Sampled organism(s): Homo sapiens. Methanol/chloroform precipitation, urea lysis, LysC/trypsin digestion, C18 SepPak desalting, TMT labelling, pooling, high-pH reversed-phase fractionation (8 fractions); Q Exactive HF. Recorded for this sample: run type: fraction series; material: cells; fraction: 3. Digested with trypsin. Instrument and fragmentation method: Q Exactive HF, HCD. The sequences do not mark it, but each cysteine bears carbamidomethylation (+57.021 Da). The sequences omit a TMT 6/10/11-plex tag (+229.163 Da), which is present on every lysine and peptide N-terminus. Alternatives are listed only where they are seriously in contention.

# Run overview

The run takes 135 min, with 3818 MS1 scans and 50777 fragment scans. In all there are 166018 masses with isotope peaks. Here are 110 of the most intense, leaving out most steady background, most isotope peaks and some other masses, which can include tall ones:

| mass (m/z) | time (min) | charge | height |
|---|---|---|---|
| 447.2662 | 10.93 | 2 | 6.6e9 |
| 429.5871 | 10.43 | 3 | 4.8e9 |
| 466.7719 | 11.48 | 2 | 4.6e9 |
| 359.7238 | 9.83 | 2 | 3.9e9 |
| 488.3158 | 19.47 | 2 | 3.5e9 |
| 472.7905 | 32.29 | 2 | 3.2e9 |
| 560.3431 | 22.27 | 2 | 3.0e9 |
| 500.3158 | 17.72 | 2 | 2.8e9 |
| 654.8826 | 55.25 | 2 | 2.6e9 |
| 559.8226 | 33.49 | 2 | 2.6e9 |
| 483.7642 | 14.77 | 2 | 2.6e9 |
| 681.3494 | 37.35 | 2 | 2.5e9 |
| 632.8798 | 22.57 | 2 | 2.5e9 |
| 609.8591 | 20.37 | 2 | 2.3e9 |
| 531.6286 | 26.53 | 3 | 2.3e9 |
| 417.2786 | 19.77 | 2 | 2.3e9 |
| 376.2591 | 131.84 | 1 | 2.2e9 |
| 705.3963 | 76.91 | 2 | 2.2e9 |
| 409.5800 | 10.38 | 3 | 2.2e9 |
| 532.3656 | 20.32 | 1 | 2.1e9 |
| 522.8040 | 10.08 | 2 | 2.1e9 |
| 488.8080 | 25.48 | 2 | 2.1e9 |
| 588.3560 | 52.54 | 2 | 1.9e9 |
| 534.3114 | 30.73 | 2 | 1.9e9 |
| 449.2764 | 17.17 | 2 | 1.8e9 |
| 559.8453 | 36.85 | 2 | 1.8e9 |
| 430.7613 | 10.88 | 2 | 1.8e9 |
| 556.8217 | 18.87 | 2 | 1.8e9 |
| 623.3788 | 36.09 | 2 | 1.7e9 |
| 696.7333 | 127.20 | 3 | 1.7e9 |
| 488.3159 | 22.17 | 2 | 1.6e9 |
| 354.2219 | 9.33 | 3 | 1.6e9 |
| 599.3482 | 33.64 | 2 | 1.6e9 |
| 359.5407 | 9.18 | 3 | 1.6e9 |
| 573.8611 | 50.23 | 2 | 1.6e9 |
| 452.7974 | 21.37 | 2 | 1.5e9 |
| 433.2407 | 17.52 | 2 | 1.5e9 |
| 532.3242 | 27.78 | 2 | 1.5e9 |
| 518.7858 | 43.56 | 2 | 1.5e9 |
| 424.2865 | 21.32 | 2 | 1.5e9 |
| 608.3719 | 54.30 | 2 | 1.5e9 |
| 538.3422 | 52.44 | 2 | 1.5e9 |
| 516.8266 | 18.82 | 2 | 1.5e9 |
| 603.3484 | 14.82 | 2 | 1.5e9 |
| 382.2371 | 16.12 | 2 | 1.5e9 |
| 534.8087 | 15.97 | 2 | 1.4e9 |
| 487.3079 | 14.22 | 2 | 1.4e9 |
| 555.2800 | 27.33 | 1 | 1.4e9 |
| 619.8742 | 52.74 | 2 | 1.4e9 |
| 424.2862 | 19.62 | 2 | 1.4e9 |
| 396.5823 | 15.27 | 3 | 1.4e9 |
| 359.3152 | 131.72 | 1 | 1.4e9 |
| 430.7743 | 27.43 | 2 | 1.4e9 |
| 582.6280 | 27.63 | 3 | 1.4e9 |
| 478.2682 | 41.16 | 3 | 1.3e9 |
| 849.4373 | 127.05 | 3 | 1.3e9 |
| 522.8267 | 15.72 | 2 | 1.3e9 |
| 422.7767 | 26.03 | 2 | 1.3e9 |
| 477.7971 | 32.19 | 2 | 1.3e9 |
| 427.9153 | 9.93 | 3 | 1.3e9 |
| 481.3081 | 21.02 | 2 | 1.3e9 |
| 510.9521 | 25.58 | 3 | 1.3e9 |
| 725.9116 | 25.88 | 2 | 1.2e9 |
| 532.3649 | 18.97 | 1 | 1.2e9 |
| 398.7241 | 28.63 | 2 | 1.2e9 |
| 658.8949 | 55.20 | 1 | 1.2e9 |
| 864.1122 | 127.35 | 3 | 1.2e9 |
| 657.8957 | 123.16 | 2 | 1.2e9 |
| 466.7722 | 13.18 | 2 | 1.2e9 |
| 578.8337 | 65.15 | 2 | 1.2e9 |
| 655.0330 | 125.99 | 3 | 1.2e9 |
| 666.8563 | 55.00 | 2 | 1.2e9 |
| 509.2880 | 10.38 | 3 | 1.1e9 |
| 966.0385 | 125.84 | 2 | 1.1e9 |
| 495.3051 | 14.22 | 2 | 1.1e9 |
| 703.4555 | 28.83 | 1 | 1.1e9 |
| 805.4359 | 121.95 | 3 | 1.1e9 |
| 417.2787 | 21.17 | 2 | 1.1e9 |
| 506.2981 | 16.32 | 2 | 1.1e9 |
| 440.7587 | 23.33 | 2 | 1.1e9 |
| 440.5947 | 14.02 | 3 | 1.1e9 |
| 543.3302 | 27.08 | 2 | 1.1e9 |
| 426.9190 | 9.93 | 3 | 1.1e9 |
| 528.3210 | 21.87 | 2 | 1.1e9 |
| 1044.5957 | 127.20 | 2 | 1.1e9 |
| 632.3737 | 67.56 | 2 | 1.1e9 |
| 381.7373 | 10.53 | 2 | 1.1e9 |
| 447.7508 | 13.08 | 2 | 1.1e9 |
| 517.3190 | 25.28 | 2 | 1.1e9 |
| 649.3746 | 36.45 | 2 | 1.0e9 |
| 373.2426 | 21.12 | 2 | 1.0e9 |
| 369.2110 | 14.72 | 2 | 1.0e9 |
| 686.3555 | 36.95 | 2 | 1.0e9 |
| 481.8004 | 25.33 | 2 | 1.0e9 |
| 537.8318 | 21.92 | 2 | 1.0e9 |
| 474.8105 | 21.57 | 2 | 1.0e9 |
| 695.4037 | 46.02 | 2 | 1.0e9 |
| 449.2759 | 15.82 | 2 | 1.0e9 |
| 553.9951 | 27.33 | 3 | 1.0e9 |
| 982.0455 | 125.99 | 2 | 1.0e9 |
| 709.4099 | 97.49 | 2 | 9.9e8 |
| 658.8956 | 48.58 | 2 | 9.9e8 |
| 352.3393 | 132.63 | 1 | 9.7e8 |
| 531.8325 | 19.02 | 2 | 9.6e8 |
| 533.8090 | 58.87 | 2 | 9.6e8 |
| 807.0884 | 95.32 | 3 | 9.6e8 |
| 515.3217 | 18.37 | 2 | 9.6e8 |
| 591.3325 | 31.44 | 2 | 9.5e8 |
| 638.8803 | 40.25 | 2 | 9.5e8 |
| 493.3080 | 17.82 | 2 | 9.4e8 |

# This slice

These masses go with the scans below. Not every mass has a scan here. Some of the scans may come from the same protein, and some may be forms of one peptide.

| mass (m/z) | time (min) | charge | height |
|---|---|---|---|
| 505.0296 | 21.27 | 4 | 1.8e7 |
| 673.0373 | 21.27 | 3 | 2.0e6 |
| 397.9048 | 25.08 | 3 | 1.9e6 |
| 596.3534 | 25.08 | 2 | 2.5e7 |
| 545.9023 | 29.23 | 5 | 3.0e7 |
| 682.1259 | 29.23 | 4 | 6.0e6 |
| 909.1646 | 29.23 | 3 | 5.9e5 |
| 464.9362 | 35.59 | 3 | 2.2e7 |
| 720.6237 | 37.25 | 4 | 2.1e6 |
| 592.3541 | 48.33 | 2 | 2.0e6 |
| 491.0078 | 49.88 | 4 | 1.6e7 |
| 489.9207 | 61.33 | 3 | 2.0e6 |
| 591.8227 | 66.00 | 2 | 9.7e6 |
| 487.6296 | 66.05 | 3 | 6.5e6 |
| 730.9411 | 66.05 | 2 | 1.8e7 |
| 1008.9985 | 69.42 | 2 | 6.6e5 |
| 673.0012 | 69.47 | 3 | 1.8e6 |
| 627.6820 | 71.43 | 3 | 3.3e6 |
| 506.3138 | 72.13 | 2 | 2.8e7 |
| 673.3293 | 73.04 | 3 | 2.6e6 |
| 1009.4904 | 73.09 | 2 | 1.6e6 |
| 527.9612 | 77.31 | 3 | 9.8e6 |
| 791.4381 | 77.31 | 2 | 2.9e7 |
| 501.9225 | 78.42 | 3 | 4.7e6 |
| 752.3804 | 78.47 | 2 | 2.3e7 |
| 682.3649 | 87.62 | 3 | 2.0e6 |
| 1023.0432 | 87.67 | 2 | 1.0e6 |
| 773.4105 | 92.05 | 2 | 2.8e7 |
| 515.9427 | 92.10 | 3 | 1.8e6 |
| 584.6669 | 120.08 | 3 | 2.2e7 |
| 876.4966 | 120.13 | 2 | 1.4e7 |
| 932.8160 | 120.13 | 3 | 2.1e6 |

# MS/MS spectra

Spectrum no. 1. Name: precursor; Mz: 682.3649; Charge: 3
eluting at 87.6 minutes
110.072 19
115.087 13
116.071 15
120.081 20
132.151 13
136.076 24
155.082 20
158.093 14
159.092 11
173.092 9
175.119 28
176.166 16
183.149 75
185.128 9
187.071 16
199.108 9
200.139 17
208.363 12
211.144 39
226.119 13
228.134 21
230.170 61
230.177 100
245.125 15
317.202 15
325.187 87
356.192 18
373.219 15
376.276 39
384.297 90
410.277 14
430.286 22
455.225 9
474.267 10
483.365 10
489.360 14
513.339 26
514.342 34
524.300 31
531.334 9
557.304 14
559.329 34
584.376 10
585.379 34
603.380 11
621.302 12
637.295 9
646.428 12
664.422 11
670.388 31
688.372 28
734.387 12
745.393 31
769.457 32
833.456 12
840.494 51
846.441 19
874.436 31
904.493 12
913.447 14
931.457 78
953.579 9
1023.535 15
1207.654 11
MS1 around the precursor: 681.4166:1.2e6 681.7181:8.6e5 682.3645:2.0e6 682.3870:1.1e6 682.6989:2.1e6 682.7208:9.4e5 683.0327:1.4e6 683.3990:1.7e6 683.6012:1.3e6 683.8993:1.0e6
Fragment matches:
y(1): 175.12
y(3): 373.22
y(4): 474.27
y(5): 621.30
y(6): 734.39
y(7): 833.46
y(8): 904.49
b(1): 317.20
b(2): 430.29
b(3): 559.33
b(4): 688.37
b(5): 745.39
b(6): 874.44
b(7): 931.46
y(1)-NH3: 158.09
y(3)-NH3: 356.19
y(5)-CH4SO: 557.30
y(6)-CH4SO: 670.39
y(7)-CH4SO: 769.46
y(8)-CH4SO: 840.49
y(9)-CH4SO: 953.58
b(7)-H2O: 913.45
a(3): 531.33
a(6): 846.44
tag ion: 230.17
Top candidate: SLEEGEGPIAVIM(ox)TPTR
Confidence in the match: 99%
From: Probable ATP-dependent RNA helicase DDX46 (DDX46, Q7L014)

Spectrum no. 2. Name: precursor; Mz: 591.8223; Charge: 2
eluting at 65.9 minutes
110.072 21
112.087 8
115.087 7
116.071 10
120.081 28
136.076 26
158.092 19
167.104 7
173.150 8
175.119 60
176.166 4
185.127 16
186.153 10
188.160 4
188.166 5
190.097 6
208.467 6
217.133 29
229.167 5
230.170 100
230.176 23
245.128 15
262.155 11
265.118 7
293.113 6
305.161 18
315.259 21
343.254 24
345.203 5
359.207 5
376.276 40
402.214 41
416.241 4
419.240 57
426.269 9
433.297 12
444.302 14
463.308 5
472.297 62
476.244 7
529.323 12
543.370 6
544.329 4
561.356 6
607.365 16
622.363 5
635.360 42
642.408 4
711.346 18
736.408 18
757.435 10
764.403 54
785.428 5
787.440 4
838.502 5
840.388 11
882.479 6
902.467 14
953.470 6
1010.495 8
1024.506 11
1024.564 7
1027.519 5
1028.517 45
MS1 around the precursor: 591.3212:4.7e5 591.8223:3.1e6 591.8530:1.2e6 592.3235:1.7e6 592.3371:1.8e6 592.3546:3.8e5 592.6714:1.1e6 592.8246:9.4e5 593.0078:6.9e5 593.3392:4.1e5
Fragment matches:
y(1): 175.12
y(3): 419.24
y(5): 711.35
y(6): 840.39
b(1): 343.25
b(2): 472.30
b(3): 635.36
b(4): 764.40
y(1)-NH3: 158.09
y(2)-NH3: 305.16
y(3)-NH3: 402.21
a(1): 315.26
a(2): 444.30
a(3): 607.37
a(4): 736.41
int(PF-CO): 217.13
int(PF): 245.13
int(EY-CO): 265.12
int(EY): 293.11
R-NH3 immonium: 112.09
F immonium: 120.08
Y immonium: 136.08
tag ion: 230.17
Top candidate: IEYEPFR
Confidence in the match: 98%
From: Probable ATP-dependent RNA helicase DDX46 (DDX46, Q7L014)

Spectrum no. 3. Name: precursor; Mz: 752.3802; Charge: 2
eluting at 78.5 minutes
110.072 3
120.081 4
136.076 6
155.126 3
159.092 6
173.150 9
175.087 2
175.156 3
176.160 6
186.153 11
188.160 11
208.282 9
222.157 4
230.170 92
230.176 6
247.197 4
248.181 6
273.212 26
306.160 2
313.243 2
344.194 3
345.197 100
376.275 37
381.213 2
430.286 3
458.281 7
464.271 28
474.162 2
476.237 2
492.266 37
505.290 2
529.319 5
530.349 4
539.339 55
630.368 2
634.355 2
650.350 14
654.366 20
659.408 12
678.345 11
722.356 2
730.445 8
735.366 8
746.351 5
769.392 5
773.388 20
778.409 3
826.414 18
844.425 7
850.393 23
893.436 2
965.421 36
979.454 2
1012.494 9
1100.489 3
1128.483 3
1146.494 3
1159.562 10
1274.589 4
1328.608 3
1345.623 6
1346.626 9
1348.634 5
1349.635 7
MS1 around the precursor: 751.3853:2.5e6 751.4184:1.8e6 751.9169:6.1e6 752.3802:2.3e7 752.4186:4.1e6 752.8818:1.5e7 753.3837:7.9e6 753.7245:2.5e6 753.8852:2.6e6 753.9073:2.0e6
Fragment matches:
y(1): 376.28
y(2): 539.34
y(3): 654.37
y(4): 769.39
y(5): 826.41
y(6): 1012.49
y(7): 1159.56
b(1): 345.20
b(2): 492.27
b(3): 678.35
b(4): 735.37
b(5): 850.39
b(6): 965.42
b(7): 1128.48
a(2): 464.27
a(3): 650.35
a(7): 1100.49
int(WGDD): 474.16
F immonium: 120.08
Y immonium: 136.08
W immonium: 159.09
tag ion: 230.17
Top candidate: DFWGDDYK
Confidence in the match: 99%
From: Cell growth-regulating nucleolar protein (LYAR, Q9NX58)
Further peaks fit a co-eluting peptide: DLAEDAPWK/2 at m/z 751.92, with b(2) 458.28, b(3) 529.32, y(3) 659.41, y(4) 730.45, b(5) 773.39, b(6) 844.43

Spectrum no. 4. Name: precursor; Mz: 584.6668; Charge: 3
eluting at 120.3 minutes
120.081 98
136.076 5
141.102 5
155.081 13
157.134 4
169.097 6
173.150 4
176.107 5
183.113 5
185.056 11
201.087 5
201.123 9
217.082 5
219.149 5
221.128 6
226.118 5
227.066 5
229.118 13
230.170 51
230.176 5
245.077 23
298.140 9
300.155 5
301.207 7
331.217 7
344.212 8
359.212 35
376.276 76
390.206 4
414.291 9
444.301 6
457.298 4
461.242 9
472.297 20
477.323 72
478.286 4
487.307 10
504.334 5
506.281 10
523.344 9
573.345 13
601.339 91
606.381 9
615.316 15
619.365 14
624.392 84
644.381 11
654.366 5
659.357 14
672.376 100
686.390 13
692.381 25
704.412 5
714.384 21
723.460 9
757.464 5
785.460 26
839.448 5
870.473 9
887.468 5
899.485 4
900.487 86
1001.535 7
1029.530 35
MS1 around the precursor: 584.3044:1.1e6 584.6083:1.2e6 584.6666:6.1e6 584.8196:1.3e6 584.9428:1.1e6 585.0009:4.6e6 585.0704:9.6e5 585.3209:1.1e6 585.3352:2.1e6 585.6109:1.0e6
Fragment matches:
y(1): 376.28
y(2): 477.32
y(3): 624.39
y(4): 723.46
b(1): 359.21
b(2): 472.30
b(3): 601.34
b(4): 672.38
b(5): 785.46
b(6): 900.49
b(7): 1029.53
y(3)-H2O: 606.38
b(4)-H2O: 654.37
a(1): 331.22
a(2): 444.30
a(3): 573.35
a(4): 644.38
a(5): 757.46
a(7): 1001.54
int(EA): 201.09
int(LD-CO): 201.12
int(DE-CO): 217.08
int(DE-H2O): 227.07
int(LD): 229.12
int(DE): 245.08
int(ALD): 300.16
F immonium: 120.08
tag ion: 230.17
Top candidate: ELEALDEVFTK
Confidence in the match: 99%
From: Neudesin (NENF, Q9UMX5)

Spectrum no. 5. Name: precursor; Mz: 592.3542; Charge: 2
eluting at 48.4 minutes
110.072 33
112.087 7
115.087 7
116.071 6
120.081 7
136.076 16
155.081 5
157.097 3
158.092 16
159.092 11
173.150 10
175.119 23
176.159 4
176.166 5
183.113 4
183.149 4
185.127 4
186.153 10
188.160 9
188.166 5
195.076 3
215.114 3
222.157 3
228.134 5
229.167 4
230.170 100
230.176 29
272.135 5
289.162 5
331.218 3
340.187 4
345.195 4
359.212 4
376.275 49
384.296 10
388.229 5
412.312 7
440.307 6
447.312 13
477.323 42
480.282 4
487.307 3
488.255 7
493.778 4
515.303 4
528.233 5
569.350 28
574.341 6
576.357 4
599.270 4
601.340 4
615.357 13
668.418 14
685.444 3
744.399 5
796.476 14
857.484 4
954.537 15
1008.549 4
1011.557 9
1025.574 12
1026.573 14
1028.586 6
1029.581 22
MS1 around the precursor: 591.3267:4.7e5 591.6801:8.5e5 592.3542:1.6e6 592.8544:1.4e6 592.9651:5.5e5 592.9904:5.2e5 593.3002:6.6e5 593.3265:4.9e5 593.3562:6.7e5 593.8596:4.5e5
Fragment matches:
y(1): 175.12
y(3): 289.16
y(4): 388.23
y(6): 615.36
y(7): 744.40
y(8): 857.48
b(2): 440.31
b(3): 569.35
b(4): 668.42
b(5): 796.48
y(1)-NH3: 158.09
y(2)-NH3: 215.11
y(3)-NH3: 272.14
a(2): 412.31
R-NH3 immonium: 112.09
tag ion: 230.17
Top candidate: PIEVQVGGR
Confidence in the match: 99%
From: Probable ATP-dependent RNA helicase DDX46 (DDX46, Q7L014)

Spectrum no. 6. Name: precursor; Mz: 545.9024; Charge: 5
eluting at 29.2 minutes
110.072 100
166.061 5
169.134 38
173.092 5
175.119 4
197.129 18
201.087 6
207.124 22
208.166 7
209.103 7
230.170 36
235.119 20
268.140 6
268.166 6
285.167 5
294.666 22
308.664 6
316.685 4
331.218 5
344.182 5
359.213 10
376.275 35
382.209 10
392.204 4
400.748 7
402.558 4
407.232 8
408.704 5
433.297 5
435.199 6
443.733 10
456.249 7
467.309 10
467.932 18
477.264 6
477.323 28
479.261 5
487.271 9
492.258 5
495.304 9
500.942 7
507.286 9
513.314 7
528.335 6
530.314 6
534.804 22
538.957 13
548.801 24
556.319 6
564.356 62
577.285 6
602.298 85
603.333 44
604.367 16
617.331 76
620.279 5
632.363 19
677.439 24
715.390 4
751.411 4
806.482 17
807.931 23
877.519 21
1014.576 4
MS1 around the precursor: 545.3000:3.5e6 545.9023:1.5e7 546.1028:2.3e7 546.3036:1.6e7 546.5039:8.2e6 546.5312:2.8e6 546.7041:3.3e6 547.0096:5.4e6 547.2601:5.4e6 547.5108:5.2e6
Fragment matches:
y(1): 376.28
y(2): 477.32
y(3): 564.36
y(4): 677.44
y(5): 806.48
y(6): 877.52
y(7): 1014.58
y(8)^2+: 556.32
b(1): 359.21
b(2): 487.27
b(3): 602.30
b(5)^2+: 443.73
b(6)^2+: 492.26
b(7)^2+: 548.80
b(8)^2+: 617.33
b(10)^2+: 715.39
b(10)^3+: 477.26
b(11)^3+: 500.94
b(12)^2+: 807.93
b(12)^3+: 538.96
a(1): 331.22
int(PV-CO): 169.13
int(AE-CO): 173.09
int(PV): 197.13
int(AE): 201.09
int(HP-CO): 207.12
int(HA): 209.10
int(HP): 235.12
int(PVA): 268.17
int(QR): 285.17
int(PVAN): 382.21
int(PHAE): 435.20
int(PVANP): 479.26
int(QRPL): 495.30
H immonium: 110.07
tag ion: 230.17
Top candidate: EQDQRPLHPVANPHAEISTK
Confidence in the match: 99%
From: Cell growth-regulating nucleolar protein (LYAR, Q9NX58)

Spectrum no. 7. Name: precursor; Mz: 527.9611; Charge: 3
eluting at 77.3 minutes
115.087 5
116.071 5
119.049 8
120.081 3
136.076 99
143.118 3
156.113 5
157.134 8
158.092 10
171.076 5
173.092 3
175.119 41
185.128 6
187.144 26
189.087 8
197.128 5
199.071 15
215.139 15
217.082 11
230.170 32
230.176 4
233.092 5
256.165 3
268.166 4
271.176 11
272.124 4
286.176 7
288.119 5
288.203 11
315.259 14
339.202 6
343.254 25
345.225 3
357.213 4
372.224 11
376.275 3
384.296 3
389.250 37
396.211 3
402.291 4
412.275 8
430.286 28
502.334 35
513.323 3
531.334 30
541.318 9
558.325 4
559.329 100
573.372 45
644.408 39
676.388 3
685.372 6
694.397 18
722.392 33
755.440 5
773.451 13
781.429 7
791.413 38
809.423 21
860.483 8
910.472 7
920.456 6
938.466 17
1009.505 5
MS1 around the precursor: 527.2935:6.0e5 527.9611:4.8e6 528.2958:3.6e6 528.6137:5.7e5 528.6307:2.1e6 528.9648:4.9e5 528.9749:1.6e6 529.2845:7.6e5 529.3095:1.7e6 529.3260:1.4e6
Fragment matches:
y(1): 175.12
y(2): 288.20
y(3): 389.25
y(4): 502.33
y(5): 573.37
y(6): 644.41
y(7): 773.45
y(8): 860.48
b(1): 343.25
b(2): 430.29
b(3): 559.33
b(4): 722.39
b(5): 809.42
b(6): 938.47
b(7): 1009.51
y(1)-NH3: 158.09
y(2)-NH3: 271.18
y(3)-NH3: 372.22
y(7)-H2O: 755.44
b(2)-H2O: 412.28
b(3)-H2O: 541.32
b(5)-H2O: 791.41
b(6)-H2O: 920.46
a(1): 315.26
a(2): 402.29
a(3): 531.33
a(4): 694.40
a(5): 781.43
a(6): 910.47
int(AI-CO): 157.13
int(AI): 185.13
int(IT-CO): 187.14
int(SE-CO): 189.09
int(IT-H2O): 197.13
int(SE-H2O): 199.07
int(IT): 215.14
int(SE): 217.08
int(AAI): 256.17
int(AIT-H2O): 268.17
int(EAA): 272.12
int(AIT): 286.18
int(SEA): 288.12
int(AAIT): 357.21
Y immonium: 136.08
tag ion: 230.17
Top candidate: ISEYSEAAITIR
Confidence in the match: 99%
From: Probable ATP-dependent RNA helicase DDX46 (DDX46, Q7L014)

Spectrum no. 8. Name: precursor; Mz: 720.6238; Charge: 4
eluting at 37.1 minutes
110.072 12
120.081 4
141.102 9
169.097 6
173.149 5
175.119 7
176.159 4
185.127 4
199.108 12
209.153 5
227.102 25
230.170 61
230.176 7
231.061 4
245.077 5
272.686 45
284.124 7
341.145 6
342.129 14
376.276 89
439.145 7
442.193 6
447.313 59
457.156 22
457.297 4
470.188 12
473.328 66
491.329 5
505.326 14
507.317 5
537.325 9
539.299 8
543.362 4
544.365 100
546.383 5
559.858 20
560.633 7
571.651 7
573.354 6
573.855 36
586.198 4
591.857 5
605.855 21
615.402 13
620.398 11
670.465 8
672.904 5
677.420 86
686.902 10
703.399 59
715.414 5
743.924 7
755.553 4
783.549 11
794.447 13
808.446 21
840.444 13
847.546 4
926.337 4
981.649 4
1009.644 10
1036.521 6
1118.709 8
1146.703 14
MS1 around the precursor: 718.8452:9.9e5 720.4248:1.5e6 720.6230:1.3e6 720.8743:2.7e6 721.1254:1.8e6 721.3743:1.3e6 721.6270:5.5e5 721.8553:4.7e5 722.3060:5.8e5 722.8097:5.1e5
Fragment matches:
y(1): 376.28
y(2): 447.31
y(3): 544.37
y(3)^2+: 272.69
y(4): 615.40
b(3): 847.55
b(5)^2+: 537.33
b(6)^2+: 605.86
b(11)^2+: 840.44
b(11)^3+: 560.63
b(2)-CH4SO: 670.47
b(3)-CH4SO: 783.55
b(5)-CH4SO: 1009.64
b(6)-CH4SO: 1146.70
int(PEG): 284.12
int(PEGG): 341.15
int(PED): 342.13
int(PEDD): 457.16
int(PEGGE): 470.19
int(PEDDE): 586.20
H immonium: 110.07
tag ion: 230.17
Top candidate: M(ox)KLPEHPEGGEPEDDEAPAK
Confidence in the match: 90%
From: Cell growth-regulating nucleolar protein (LYAR, Q9NX58)

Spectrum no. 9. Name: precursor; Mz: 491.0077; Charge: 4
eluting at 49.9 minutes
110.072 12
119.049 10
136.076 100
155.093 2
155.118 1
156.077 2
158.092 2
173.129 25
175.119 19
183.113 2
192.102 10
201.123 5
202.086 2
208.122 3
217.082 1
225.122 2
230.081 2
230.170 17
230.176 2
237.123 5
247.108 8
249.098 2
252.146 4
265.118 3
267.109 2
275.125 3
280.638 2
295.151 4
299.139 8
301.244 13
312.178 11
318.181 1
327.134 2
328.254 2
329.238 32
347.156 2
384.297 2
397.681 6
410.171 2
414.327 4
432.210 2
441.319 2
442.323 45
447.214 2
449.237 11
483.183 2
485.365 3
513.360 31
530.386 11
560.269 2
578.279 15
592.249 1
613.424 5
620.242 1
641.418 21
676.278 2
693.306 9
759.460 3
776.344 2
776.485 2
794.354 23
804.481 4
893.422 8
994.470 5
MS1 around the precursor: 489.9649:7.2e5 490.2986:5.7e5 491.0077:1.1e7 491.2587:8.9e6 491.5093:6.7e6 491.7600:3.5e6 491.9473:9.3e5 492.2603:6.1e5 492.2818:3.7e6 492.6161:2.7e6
Fragment matches:
y(1): 175.12
y(2): 312.18
y(3): 449.24
y(3)^2+: 225.12
y(4): 578.28
y(5): 693.31
y(5)^2+: 347.16
y(6): 794.35
y(6)^2+: 397.68
y(7): 893.42
y(7)^2+: 447.21
y(8): 994.47
b(1): 329.24
b(2): 442.32
b(3): 513.36
b(4): 641.42
b(5): 804.48
y(1)-NH3: 158.09
y(2)-NH3: 295.15
y(3)-NH3: 432.21
y(4)-H2O: 560.27
y(4)-H2O^2+: 280.64
y(5)-NH3: 676.28
y(6)-H2O: 776.34
a(1): 301.24
a(2): 414.33
a(3): 485.37
a(4): 613.42
a(5): 776.49
int(TV-CO): 173.13
int(TV-H2O): 183.11
int(TV): 201.12
int(TD): 217.08
int(YT-CO): 237.12
int(YT-H2O): 247.11
int(EH-H2O): 249.10
int(YT): 265.12
int(EH): 267.11
int(HH): 275.13
int(YY-CO): 299.14
int(YY): 327.13
int(TDEH): 483.18
H immonium: 110.07
Y immonium: 136.08
tag ion: 230.17
Top candidate: VLAQYYTVTDEHHR
Confidence in the match: 99%
From: Cell growth-regulating nucleolar protein (LYAR, Q9NX58)

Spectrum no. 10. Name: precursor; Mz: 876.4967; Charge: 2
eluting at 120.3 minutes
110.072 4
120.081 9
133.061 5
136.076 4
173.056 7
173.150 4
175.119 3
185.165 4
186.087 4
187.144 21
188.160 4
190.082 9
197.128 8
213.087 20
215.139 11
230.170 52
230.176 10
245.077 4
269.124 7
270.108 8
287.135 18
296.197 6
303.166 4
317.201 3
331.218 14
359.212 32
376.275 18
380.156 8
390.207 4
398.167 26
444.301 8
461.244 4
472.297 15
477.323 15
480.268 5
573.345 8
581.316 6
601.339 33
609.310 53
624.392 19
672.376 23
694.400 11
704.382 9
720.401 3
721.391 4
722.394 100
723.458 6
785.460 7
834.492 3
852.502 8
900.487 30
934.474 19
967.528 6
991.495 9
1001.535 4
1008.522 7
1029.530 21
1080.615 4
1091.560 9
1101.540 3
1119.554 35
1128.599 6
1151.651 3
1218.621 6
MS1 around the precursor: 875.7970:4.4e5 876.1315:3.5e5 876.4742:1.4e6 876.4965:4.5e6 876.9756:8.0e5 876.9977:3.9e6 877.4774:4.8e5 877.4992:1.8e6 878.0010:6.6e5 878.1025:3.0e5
Same neutral mass as scan 4, at another charge and at about the same time. The peaks in common include that scan's b(4), b(5), b(6), b(7), y(1), y(2), y(3) and y(4).
Fragment matches:
y(1): 376.28
y(2): 477.32
y(3): 624.39
y(4): 723.46
y(5): 852.50
y(6): 967.53
y(7): 1080.62
y(8): 1151.65
b(1): 359.21
b(2): 472.30
b(3): 601.34
b(4): 672.38
b(5): 785.46
b(6): 900.49
b(7): 1029.53
b(8): 1128.60
y(5)-H2O: 834.49
a(1): 331.22
a(2): 444.30
a(3): 573.35
a(7): 1001.54
F immonium: 120.08
tag ion: 230.17
Top candidate: ELEALDEVFTK
Confidence in the match: 99%
From: Neudesin (NENF, Q9UMX5)

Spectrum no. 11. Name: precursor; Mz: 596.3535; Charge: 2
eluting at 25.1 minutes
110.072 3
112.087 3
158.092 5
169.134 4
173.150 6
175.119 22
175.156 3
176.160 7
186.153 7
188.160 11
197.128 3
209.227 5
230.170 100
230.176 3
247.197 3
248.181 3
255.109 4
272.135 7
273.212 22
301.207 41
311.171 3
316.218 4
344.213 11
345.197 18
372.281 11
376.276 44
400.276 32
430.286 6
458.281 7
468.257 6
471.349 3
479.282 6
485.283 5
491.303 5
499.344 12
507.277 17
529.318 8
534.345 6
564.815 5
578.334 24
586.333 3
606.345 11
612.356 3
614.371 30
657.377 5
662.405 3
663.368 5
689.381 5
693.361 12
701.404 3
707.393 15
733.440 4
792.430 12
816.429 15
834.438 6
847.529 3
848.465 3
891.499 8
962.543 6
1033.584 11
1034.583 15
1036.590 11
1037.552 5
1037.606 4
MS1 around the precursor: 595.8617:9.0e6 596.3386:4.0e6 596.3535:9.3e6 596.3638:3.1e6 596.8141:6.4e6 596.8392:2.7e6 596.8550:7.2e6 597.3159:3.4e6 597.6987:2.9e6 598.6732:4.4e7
Fragment matches:
y(1): 376.28
y(2): 491.30
y(3): 578.33
y(4): 693.36
y(5): 792.43
y(6): 891.50
b(1): 301.21
b(2): 400.28
b(3): 499.34
b(4): 614.37
b(5): 701.40
b(6): 816.43
a(1): 273.21
a(2): 372.28
a(3): 471.35
tag ion: 230.17
Top candidate: AVVDSDK
Confidence in the match: 99%
From: Probable ATP-dependent RNA helicase DDX46 (DDX46, Q7L014)
Further peaks fit a co-eluting peptide: NYVTPVNR/2 at m/z 596.34, with y(1) 175.12, y(4) 485.28, b(2) 507.28, y(5) 586.33, b(3) 606.35, b(4) 707.39, y(7) 848.47

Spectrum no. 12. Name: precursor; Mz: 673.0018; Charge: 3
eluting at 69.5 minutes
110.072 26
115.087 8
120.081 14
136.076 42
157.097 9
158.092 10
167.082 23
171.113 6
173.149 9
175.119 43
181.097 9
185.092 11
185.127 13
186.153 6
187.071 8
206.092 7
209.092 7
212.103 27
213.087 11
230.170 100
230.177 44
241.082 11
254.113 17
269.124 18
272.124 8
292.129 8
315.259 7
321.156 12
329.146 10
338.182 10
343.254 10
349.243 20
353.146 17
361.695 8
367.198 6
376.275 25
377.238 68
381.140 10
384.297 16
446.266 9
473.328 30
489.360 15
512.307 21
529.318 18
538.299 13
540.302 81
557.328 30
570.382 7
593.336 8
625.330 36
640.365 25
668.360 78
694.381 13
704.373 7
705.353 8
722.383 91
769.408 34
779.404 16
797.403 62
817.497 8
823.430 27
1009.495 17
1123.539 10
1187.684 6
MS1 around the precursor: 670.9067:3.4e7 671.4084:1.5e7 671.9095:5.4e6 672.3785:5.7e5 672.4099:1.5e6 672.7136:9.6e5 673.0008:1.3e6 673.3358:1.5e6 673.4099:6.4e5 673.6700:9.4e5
Fragment matches:
y(1): 175.12
y(2): 338.18
y(4): 538.30
y(5): 625.33
y(6): 722.38
y(6)^2+: 361.70
y(7): 823.43
y(9): 1009.50
y(10): 1123.54
b(1): 377.24
b(2): 540.30
b(3): 668.36
b(4): 797.40
y(1)-NH3: 158.09
y(2)-NH3: 321.16
y(6)-H2O: 704.37
y(6)-NH3: 705.35
a(1): 349.24
a(2): 512.31
a(3): 640.37
a(4): 769.41
int(PS-CO): 157.10
int(PS-H2O): 167.08
int(PS): 185.09
int(GE): 187.07
int(PN): 212.10
int(PSS-H2O): 254.11
int(PNG): 269.12
int(PSS): 272.12
int(YQ): 292.13
F immonium: 120.08
Y immonium: 136.08
tag ion: 230.17
Top candidate: FYQEPNGETPSSLYR
Confidence in the match: 99%
From: THO complex subunit 2 (THOC2, Q8NI27)

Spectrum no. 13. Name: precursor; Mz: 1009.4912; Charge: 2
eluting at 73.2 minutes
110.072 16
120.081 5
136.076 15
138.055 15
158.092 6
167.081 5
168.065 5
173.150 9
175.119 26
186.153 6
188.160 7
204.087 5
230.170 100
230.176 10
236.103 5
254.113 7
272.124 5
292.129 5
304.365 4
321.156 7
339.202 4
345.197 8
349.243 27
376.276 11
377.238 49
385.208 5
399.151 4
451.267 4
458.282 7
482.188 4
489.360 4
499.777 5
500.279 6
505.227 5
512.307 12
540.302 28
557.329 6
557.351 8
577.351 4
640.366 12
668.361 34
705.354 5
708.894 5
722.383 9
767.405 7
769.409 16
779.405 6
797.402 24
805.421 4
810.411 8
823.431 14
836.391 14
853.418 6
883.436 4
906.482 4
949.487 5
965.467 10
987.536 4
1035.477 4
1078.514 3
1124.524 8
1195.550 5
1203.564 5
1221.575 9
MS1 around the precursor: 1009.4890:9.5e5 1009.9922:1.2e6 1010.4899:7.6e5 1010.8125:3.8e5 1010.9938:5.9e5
Compared with scan 12, this peptide measures about 0.98 Da heavier. Recurring here: scan 12's b(1), b(2), b(3), b(4), y(1), y(6) and y(7). Moved by the same mass: that scan's y(10) to 1124.52.
Fragment matches:
y(1): 175.12
y(3): 451.27
y(6): 722.38
y(7): 823.43
y(10): 1124.52
y(11): 1221.58
b(1): 377.24
b(2): 540.30
b(3): 668.36
b(4): 797.40
b(8): 1195.55
y(1)-NH3: 158.09
y(2)-NH3: 321.16
y(6)-NH3: 705.35
y(7)-H2O: 805.42
y(11)-H2O: 1203.56
a(1): 349.24
a(2): 512.31
a(3): 640.37
a(4): 769.41
int(PSS-H2O): 254.11
int(PSS): 272.12
int(YQ): 292.13
int(PSSL): 385.21
int(EPN(deam)G): 399.15
F immonium: 120.08
Y immonium: 136.08
tag ion: 230.17
Top candidate: FYQEPN(deam)GETPSSLYR
Confidence in the match: 85%
From: THO complex subunit 2 (THOC2, Q8NI27)

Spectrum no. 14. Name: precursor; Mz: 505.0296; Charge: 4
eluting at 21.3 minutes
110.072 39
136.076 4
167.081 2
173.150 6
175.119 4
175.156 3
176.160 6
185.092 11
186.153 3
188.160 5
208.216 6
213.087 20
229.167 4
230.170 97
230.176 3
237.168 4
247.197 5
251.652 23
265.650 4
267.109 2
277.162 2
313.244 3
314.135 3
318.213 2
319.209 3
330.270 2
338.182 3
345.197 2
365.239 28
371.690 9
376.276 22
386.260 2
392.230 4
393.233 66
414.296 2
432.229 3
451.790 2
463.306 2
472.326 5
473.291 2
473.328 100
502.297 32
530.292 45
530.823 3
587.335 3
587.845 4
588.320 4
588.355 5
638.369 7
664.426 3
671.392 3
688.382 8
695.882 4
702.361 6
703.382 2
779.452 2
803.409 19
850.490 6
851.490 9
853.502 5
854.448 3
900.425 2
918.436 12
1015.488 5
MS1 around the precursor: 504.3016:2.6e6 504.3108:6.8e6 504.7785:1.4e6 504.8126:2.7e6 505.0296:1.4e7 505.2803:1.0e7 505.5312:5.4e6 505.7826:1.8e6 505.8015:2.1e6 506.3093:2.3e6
Fragment matches:
y(1): 376.28
y(2): 473.33
y(2)^2+: 237.17
y(3): 588.36
y(4): 703.38
y(5)^2+: 530.82
y(6)^2+: 587.85
y(6)^3+: 392.23
y(7)^2+: 638.37
y(8)^2+: 695.88
b(1): 393.23
b(2): 530.29
b(2)^2+: 265.65
b(4)^2+: 371.69
a(1): 365.24
a(2): 502.30
int(PD-CO): 185.09
int(PD): 213.09
int(PDT): 314.14
int(KD): 473.29
int(NKD): 587.34
int(KDD): 588.32
int(DTNK): 688.38
int(NKDD): 702.36
H immonium: 110.07
Y immonium: 136.08
tag ion: 230.17
Top candidate: YHPDTNKDDPK
Confidence in the match: 99%
From: DnaJ homolog subfamily A member 3, mitochondrial (DNAJA3, Q96EY1)

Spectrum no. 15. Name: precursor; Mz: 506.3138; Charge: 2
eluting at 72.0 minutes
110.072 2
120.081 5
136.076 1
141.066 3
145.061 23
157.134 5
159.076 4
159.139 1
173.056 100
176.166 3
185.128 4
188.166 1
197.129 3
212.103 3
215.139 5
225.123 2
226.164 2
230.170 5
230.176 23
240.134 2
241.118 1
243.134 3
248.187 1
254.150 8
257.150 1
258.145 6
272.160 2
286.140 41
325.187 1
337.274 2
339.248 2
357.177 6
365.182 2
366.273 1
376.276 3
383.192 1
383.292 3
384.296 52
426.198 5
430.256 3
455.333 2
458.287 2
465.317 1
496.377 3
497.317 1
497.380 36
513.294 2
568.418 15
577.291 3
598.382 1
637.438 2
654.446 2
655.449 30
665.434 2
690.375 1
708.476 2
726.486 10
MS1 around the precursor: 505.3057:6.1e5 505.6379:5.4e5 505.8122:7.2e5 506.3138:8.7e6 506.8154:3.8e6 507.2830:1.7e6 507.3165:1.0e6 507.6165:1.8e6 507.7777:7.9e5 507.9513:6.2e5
Fragment matches: -
Top candidate: no reliable match

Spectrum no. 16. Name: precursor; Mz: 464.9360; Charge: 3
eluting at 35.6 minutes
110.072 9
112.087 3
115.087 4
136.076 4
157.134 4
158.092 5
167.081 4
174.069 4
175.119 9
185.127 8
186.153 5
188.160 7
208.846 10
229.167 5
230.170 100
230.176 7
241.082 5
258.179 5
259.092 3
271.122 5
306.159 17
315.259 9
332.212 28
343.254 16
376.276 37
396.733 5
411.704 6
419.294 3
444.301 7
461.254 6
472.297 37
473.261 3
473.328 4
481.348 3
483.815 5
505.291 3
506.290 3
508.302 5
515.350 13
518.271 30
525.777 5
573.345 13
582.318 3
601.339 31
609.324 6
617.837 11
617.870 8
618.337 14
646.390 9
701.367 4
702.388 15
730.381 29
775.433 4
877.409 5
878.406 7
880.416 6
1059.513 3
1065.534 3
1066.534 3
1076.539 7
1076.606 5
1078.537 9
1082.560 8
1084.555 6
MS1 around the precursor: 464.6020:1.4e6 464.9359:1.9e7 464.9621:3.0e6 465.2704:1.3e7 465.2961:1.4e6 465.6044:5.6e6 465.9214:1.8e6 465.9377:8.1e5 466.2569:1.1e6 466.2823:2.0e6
Fragment matches:
y(1): 376.28
y(3)^2+: 332.21
y(4)^2+: 396.73
y(5)^2+: 461.25
y(6)^2+: 525.78
b(1): 343.25
b(2): 472.30
b(3): 601.34
b(4): 730.38
y(2)-NH3: 515.35
y(2)-NH3^2+: 258.18
y(3)-NH3: 646.39
y(4)-NH3: 775.43
a(1): 315.26
a(2): 444.30
a(3): 573.35
a(4): 702.39
R-NH3 immonium: 112.09
tag ion: 230.17
Top candidate: LEEEMRK
Confidence in the match: 99%
From: Probable ATP-dependent RNA helicase DDX46 (DDX46, Q7L014) (or a close relative)

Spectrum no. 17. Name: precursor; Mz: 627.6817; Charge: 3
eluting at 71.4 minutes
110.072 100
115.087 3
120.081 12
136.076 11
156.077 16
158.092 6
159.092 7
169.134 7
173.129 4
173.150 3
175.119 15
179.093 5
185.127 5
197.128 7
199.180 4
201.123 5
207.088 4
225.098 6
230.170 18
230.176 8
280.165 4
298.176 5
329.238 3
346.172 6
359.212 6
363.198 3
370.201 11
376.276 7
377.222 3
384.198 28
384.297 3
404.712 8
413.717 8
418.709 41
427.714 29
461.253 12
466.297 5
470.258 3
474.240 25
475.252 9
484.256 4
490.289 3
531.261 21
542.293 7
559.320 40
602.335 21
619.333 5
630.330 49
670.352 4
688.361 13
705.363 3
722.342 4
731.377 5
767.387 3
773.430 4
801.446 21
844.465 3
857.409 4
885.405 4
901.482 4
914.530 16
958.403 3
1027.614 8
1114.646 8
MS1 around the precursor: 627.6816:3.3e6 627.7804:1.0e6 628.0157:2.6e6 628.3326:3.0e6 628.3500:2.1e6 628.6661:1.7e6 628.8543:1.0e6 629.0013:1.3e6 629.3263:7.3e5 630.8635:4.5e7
Fragment matches:
y(1): 175.12
y(3): 363.20
y(5): 559.32
y(5)^2+: 280.17
y(6): 688.36
y(7): 801.45
y(8): 914.53
y(9): 1027.61
y(10): 1114.65
b(1): 359.21
b(2): 474.24
b(3): 531.26
b(4): 630.33
b(5): 767.39
b(5)^2+: 384.20
b(6)^2+: 427.71
b(7)^2+: 484.26
y(1)-NH3: 158.09
y(3)-NH3: 346.17
y(5)-NH3: 542.29
y(6)-H2O: 670.35
b(6)-H2O^2+: 418.71
b(7)-H2O^2+: 475.25
a(4): 602.34
int(PV-CO): 169.13
int(SL-CO): 173.13
int(PV): 197.13
int(SL): 201.12
int(HS-H2O): 207.09
int(HS): 225.10
int(PVT): 298.18
H immonium: 110.07
tag ion: 230.17
Top candidate: EN(deam)GVHSLIIEPVTSR
Confidence in the match: 99%
From: Palladin (PALLD, Q8WX93)

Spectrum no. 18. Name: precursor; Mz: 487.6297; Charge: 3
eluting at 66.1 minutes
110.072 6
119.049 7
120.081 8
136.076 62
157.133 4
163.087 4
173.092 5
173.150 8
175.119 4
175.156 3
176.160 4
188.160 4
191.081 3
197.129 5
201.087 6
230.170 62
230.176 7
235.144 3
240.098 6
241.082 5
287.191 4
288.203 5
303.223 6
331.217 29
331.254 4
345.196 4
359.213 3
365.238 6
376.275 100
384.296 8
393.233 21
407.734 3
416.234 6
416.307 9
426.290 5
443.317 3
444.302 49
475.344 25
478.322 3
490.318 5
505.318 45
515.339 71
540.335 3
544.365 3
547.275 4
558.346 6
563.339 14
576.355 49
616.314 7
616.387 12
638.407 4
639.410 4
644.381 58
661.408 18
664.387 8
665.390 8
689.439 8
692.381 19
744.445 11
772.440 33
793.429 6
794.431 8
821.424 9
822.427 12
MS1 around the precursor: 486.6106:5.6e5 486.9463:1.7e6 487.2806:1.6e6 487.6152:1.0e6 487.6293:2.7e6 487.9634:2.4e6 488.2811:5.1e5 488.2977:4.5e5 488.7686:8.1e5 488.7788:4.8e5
Fragment matches:
y(1): 376.28
y(2): 505.32
y(3): 576.36
y(4): 689.44
b(1): 331.22
b(2): 444.30
b(3): 515.34
b(4): 644.38
b(5): 772.44
y(3)-H2O: 558.35
b(2)-H2O: 426.29
a(1): 303.22
a(2): 416.31
a(4): 616.39
a(5): 744.45
int(AE-CO): 173.09
int(AE): 201.09
tag ion: 230.17
Top candidate: TIAEQLAEK
Confidence in the match: 99%
From: Probable ATP-dependent RNA helicase DDX46 (DDX46, Q7L014)

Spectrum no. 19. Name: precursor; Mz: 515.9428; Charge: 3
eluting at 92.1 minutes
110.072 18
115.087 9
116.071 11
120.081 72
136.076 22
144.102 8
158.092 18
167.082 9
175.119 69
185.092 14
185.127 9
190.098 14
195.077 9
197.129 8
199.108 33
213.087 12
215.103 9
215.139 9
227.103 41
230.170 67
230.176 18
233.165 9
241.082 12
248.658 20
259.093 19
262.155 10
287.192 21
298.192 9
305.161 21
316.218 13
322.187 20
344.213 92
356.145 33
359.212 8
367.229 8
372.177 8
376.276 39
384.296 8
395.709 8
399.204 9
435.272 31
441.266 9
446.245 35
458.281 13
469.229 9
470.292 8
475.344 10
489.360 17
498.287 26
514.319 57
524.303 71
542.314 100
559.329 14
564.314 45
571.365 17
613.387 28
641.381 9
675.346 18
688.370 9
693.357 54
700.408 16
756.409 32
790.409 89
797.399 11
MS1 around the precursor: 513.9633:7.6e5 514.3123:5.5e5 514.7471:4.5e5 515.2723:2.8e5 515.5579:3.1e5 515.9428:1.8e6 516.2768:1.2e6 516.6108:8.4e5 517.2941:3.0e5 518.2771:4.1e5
Fragment matches:
y(1): 175.12
y(2): 322.19
y(3): 435.27
y(4): 564.31
y(5): 693.36
y(6): 790.41
y(6)^2+: 395.71
b(1): 287.19
b(2): 344.21
b(3): 441.27
b(4): 542.31
b(5): 641.38
b(6): 756.41
y(1)-NH3: 158.09
y(2)-NH3: 305.16
y(5)-H2O: 675.35
b(4)-H2O: 524.30
a(2): 316.22
a(4): 514.32
a(5): 613.39
int(DP-CO): 185.09
int(PT): 199.11
int(DP): 213.09
int(VD): 215.10
int(PE): 227.10
int(EE-H2O): 241.08
int(EE): 259.09
int(PEE): 356.15
int(EEL): 372.18
int(PEEL): 469.23
F immonium: 120.08
tag ion: 230.17
Top candidate: GGPTVDPEELFR
Confidence in the match: 99%
From: DnaJ homolog subfamily A member 3, mitochondrial (DNAJA3, Q96EY1)

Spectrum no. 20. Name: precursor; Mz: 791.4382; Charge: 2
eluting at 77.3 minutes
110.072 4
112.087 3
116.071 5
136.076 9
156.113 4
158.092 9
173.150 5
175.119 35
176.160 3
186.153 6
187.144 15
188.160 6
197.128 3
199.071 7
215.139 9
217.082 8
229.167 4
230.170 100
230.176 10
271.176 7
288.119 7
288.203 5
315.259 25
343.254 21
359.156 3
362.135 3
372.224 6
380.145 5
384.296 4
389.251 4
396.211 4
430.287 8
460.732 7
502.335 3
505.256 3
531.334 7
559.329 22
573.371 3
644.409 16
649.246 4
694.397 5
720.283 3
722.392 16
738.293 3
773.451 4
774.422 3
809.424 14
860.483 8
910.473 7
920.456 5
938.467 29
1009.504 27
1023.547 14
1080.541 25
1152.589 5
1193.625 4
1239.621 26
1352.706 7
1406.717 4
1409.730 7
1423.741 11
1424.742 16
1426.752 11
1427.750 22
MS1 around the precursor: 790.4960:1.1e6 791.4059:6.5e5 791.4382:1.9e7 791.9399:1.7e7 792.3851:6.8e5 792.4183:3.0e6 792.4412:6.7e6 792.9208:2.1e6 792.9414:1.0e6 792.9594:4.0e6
The same neutral mass as scan 7, in a different charge state and at about the same time. The peaks in common include scan 7's y(1), y(2), y(3), y(4), y(5), y(6), y(7) and y(8).
Fragment matches:
y(1): 175.12
y(2): 288.20
y(3): 389.25
y(4): 502.34
y(5): 573.37
y(6): 644.41
y(7): 773.45
y(8): 860.48
y(9): 1023.55
y(10): 1152.59
y(11): 1239.62
b(1): 343.25
b(2): 430.29
b(3): 559.33
b(4): 722.39
b(5): 809.42
b(6): 938.47
b(7): 1009.50
b(8): 1080.54
b(9): 1193.63
y(1)-NH3: 158.09
y(2)-NH3: 271.18
y(3)-NH3: 372.22
b(6)-H2O: 920.46
a(1): 315.26
a(3): 531.33
a(4): 694.40
a(6): 910.47
int(IT-CO): 187.14
int(IT-H2O): 197.13
int(SE-H2O): 199.07
int(IT): 215.14
int(SE): 217.08
int(SEA): 288.12
int(SEAA): 359.16
int(SEY-H2O): 362.14
int(SEY): 380.15
R-NH3 immonium: 112.09
Y immonium: 136.08
tag ion: 230.17
Top candidate: ISEYSEAAITIR
Confidence in the match: 99%
From: Probable ATP-dependent RNA helicase DDX46 (DDX46, Q7L014)

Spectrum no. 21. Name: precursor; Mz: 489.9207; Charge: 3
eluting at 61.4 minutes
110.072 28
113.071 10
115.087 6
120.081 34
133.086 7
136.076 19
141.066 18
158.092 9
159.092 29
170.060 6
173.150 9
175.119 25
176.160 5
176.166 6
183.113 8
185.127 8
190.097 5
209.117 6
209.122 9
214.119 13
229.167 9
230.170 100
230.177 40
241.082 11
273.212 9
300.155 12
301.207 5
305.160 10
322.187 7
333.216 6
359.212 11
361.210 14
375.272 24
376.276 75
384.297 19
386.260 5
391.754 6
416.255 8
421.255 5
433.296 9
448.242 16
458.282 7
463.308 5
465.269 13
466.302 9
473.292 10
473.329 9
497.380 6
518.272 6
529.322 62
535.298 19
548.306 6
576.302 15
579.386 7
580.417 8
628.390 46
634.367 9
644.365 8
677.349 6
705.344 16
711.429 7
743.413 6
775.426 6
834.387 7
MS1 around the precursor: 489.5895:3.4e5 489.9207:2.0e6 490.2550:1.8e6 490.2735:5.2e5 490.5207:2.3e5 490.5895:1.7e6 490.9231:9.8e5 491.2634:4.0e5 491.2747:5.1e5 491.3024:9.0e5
Fragment matches:
y(1): 175.12
y(2): 322.19
y(3): 421.26
y(4): 535.30
y(5): 634.37
b(1): 361.21
b(2): 448.24
b(3): 576.30
b(4): 705.34
b(5): 834.39
y(1)-NH3: 158.09
y(2)-NH3: 305.16
y(4)-NH3: 518.27
a(1): 333.22
a(3): 548.31
a(4): 677.35
F immonium: 120.08
tag ion: 230.17
Top candidate: MSQEEVNVFR
Confidence in the match: 99%
From: Probable ATP-dependent RNA helicase DDX46 (DDX46, Q7L014)

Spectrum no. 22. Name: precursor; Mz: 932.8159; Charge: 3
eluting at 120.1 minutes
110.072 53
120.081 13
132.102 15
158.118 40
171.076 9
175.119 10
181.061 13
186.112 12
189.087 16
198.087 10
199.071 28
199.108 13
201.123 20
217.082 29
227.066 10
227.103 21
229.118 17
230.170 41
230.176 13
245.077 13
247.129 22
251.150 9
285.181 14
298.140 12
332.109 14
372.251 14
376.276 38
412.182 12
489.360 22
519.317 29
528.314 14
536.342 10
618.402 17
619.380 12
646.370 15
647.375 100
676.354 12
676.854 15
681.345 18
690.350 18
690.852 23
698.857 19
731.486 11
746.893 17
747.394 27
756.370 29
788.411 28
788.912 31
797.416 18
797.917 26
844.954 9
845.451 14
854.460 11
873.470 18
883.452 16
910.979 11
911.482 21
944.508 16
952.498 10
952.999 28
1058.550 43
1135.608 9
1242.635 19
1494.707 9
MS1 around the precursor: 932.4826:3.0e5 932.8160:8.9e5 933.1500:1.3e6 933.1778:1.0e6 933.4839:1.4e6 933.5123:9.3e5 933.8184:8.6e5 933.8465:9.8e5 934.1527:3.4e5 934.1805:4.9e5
Fragment matches:
y(1): 132.10
y(2): 247.13
b(3): 519.32
b(4): 647.38
b(6): 873.47
b(7): 944.51
b(8): 1058.55
b(10): 1242.64
b(11)^2+: 690.35
b(12)^2+: 746.89
b(13)^2+: 797.42
b(15)^2+: 910.98
y(2)-H2O: 229.12
b(11)-H2O^2+: 681.35
b(13)-H2O^2+: 788.41
b(13)-NH3^2+: 788.91
b(14)-H2O^2+: 844.95
b(14)-NH3^2+: 845.45
b(16)-H2O^2+: 952.50
b(16)-NH3^2+: 953.00
a(4): 619.38
int(ES-CO): 189.09
int(ES-H2O): 199.07
int(PE-CO): 199.11
int(ES): 217.08
int(ED-H2O): 227.07
int(PE): 227.10
int(ED): 245.08
int(HL): 251.15
int(PEA): 298.14
int(SED): 332.11
int(PEAN): 412.18
H immonium: 110.07
F immonium: 120.08
tag ion: 230.17
b(11)^2+ iso1: 690.85
b(12)^2+ iso1: 747.39
b(13)^2+ iso1: 797.92
b(15)^2+ iso1: 911.48
Top candidate: AAFQPEANPSHLTLNTALVESEDL
Confidence in the match: 99%
From: Palladin (PALLD, Q8WX93)

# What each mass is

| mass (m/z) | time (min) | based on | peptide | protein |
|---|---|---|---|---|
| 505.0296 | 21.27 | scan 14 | YHPDTNKDDPK | DNAJA3 |
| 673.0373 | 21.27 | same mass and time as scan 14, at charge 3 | YHPDTNKDDPK | DNAJA3 |
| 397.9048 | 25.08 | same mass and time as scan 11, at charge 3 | AVVDSDK | DDX46 |
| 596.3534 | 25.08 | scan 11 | AVVDSDK | DDX46 |
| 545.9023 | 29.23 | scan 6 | EQDQRPLHPVANPHAEISTK | LYAR |
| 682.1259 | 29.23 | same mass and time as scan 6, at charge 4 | EQDQRPLHPVANPHAEISTK | LYAR |
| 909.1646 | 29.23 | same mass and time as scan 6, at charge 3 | EQDQRPLHPVANPHAEISTK | LYAR |
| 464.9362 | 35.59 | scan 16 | LEEEMRK | DDX46 (or a close relative) |
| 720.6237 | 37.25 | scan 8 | M(ox)KLPEHPEGGEPEDDEAPAK | LYAR |
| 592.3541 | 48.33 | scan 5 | PIEVQVGGR | DDX46 |
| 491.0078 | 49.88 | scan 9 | VLAQYYTVTDEHHR | LYAR |
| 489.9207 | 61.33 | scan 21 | MSQEEVNVFR | DDX46 |
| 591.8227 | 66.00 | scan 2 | IEYEPFR | DDX46 |
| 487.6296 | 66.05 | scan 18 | TIAEQLAEK | DDX46 |
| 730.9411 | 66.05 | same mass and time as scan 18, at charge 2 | TIAEQLAEK | DDX46 |
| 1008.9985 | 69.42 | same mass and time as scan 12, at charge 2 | FYQEPNGETPSSLYR | THOC2 |
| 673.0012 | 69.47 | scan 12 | FYQEPNGETPSSLYR | THOC2 |
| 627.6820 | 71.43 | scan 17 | EN(deam)GVHSLIIEPVTSR | PALLD |
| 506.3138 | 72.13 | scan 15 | not assigned | - |
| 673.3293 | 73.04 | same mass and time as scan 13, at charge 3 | FYQEPN(deam)GETPSSLYR | THOC2 |
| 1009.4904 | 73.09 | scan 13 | FYQEPN(deam)GETPSSLYR | THOC2 |
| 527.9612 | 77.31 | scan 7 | ISEYSEAAITIR | DDX46 |
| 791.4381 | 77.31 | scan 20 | ISEYSEAAITIR | DDX46 |
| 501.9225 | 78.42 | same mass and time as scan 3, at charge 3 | DFWGDDYK | LYAR |
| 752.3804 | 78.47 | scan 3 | DFWGDDYK | LYAR |
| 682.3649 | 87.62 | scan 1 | SLEEGEGPIAVIM(ox)TPTR | DDX46 |
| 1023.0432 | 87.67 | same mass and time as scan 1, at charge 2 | SLEEGEGPIAVIM(ox)TPTR | DDX46 |
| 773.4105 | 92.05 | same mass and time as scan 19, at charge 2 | GGPTVDPEELFR | DNAJA3 |
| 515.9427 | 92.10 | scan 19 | GGPTVDPEELFR | DNAJA3 |
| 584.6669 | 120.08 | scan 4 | ELEALDEVFTK | NENF |
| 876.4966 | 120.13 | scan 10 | ELEALDEVFTK | NENF |
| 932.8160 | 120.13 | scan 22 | AAFQPEANPSHLTLNTALVESEDL | PALLD |

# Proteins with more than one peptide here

- Scans 1, 2, 5, 7, 11, 16, 18, 20 and 21: 8 peptides of Probable ATP-dependent RNA helicase DDX46 (DDX46, Q7L014). These scans cover residues 156-162, 273-279, 326-332, 345-354, 439-455, 578-586, 895-903 and 958-969 of its 1031 residues. 1 of the peptides could also come from a close relative.
- Scans 3, 6, 8 and 9: 4 peptides of Cell growth-regulating nucleolar protein (LYAR, Q9NX58). These scans cover residues 39-46, 149-168, 287-306 and 336-349 of its 379 residues.
- Scans 14 and 19: 2 peptides of DnaJ homolog subfamily A member 3, mitochondrial (DNAJA3, Q96EY1). These scans cover residues 120-130 and 176-187 of its 480 residues.
- Scans 17 and 22: 2 peptides of Palladin (PALLD, Q8WX93). These scans cover residues 1187-1201 and 1360-1383 of its 1383 residues.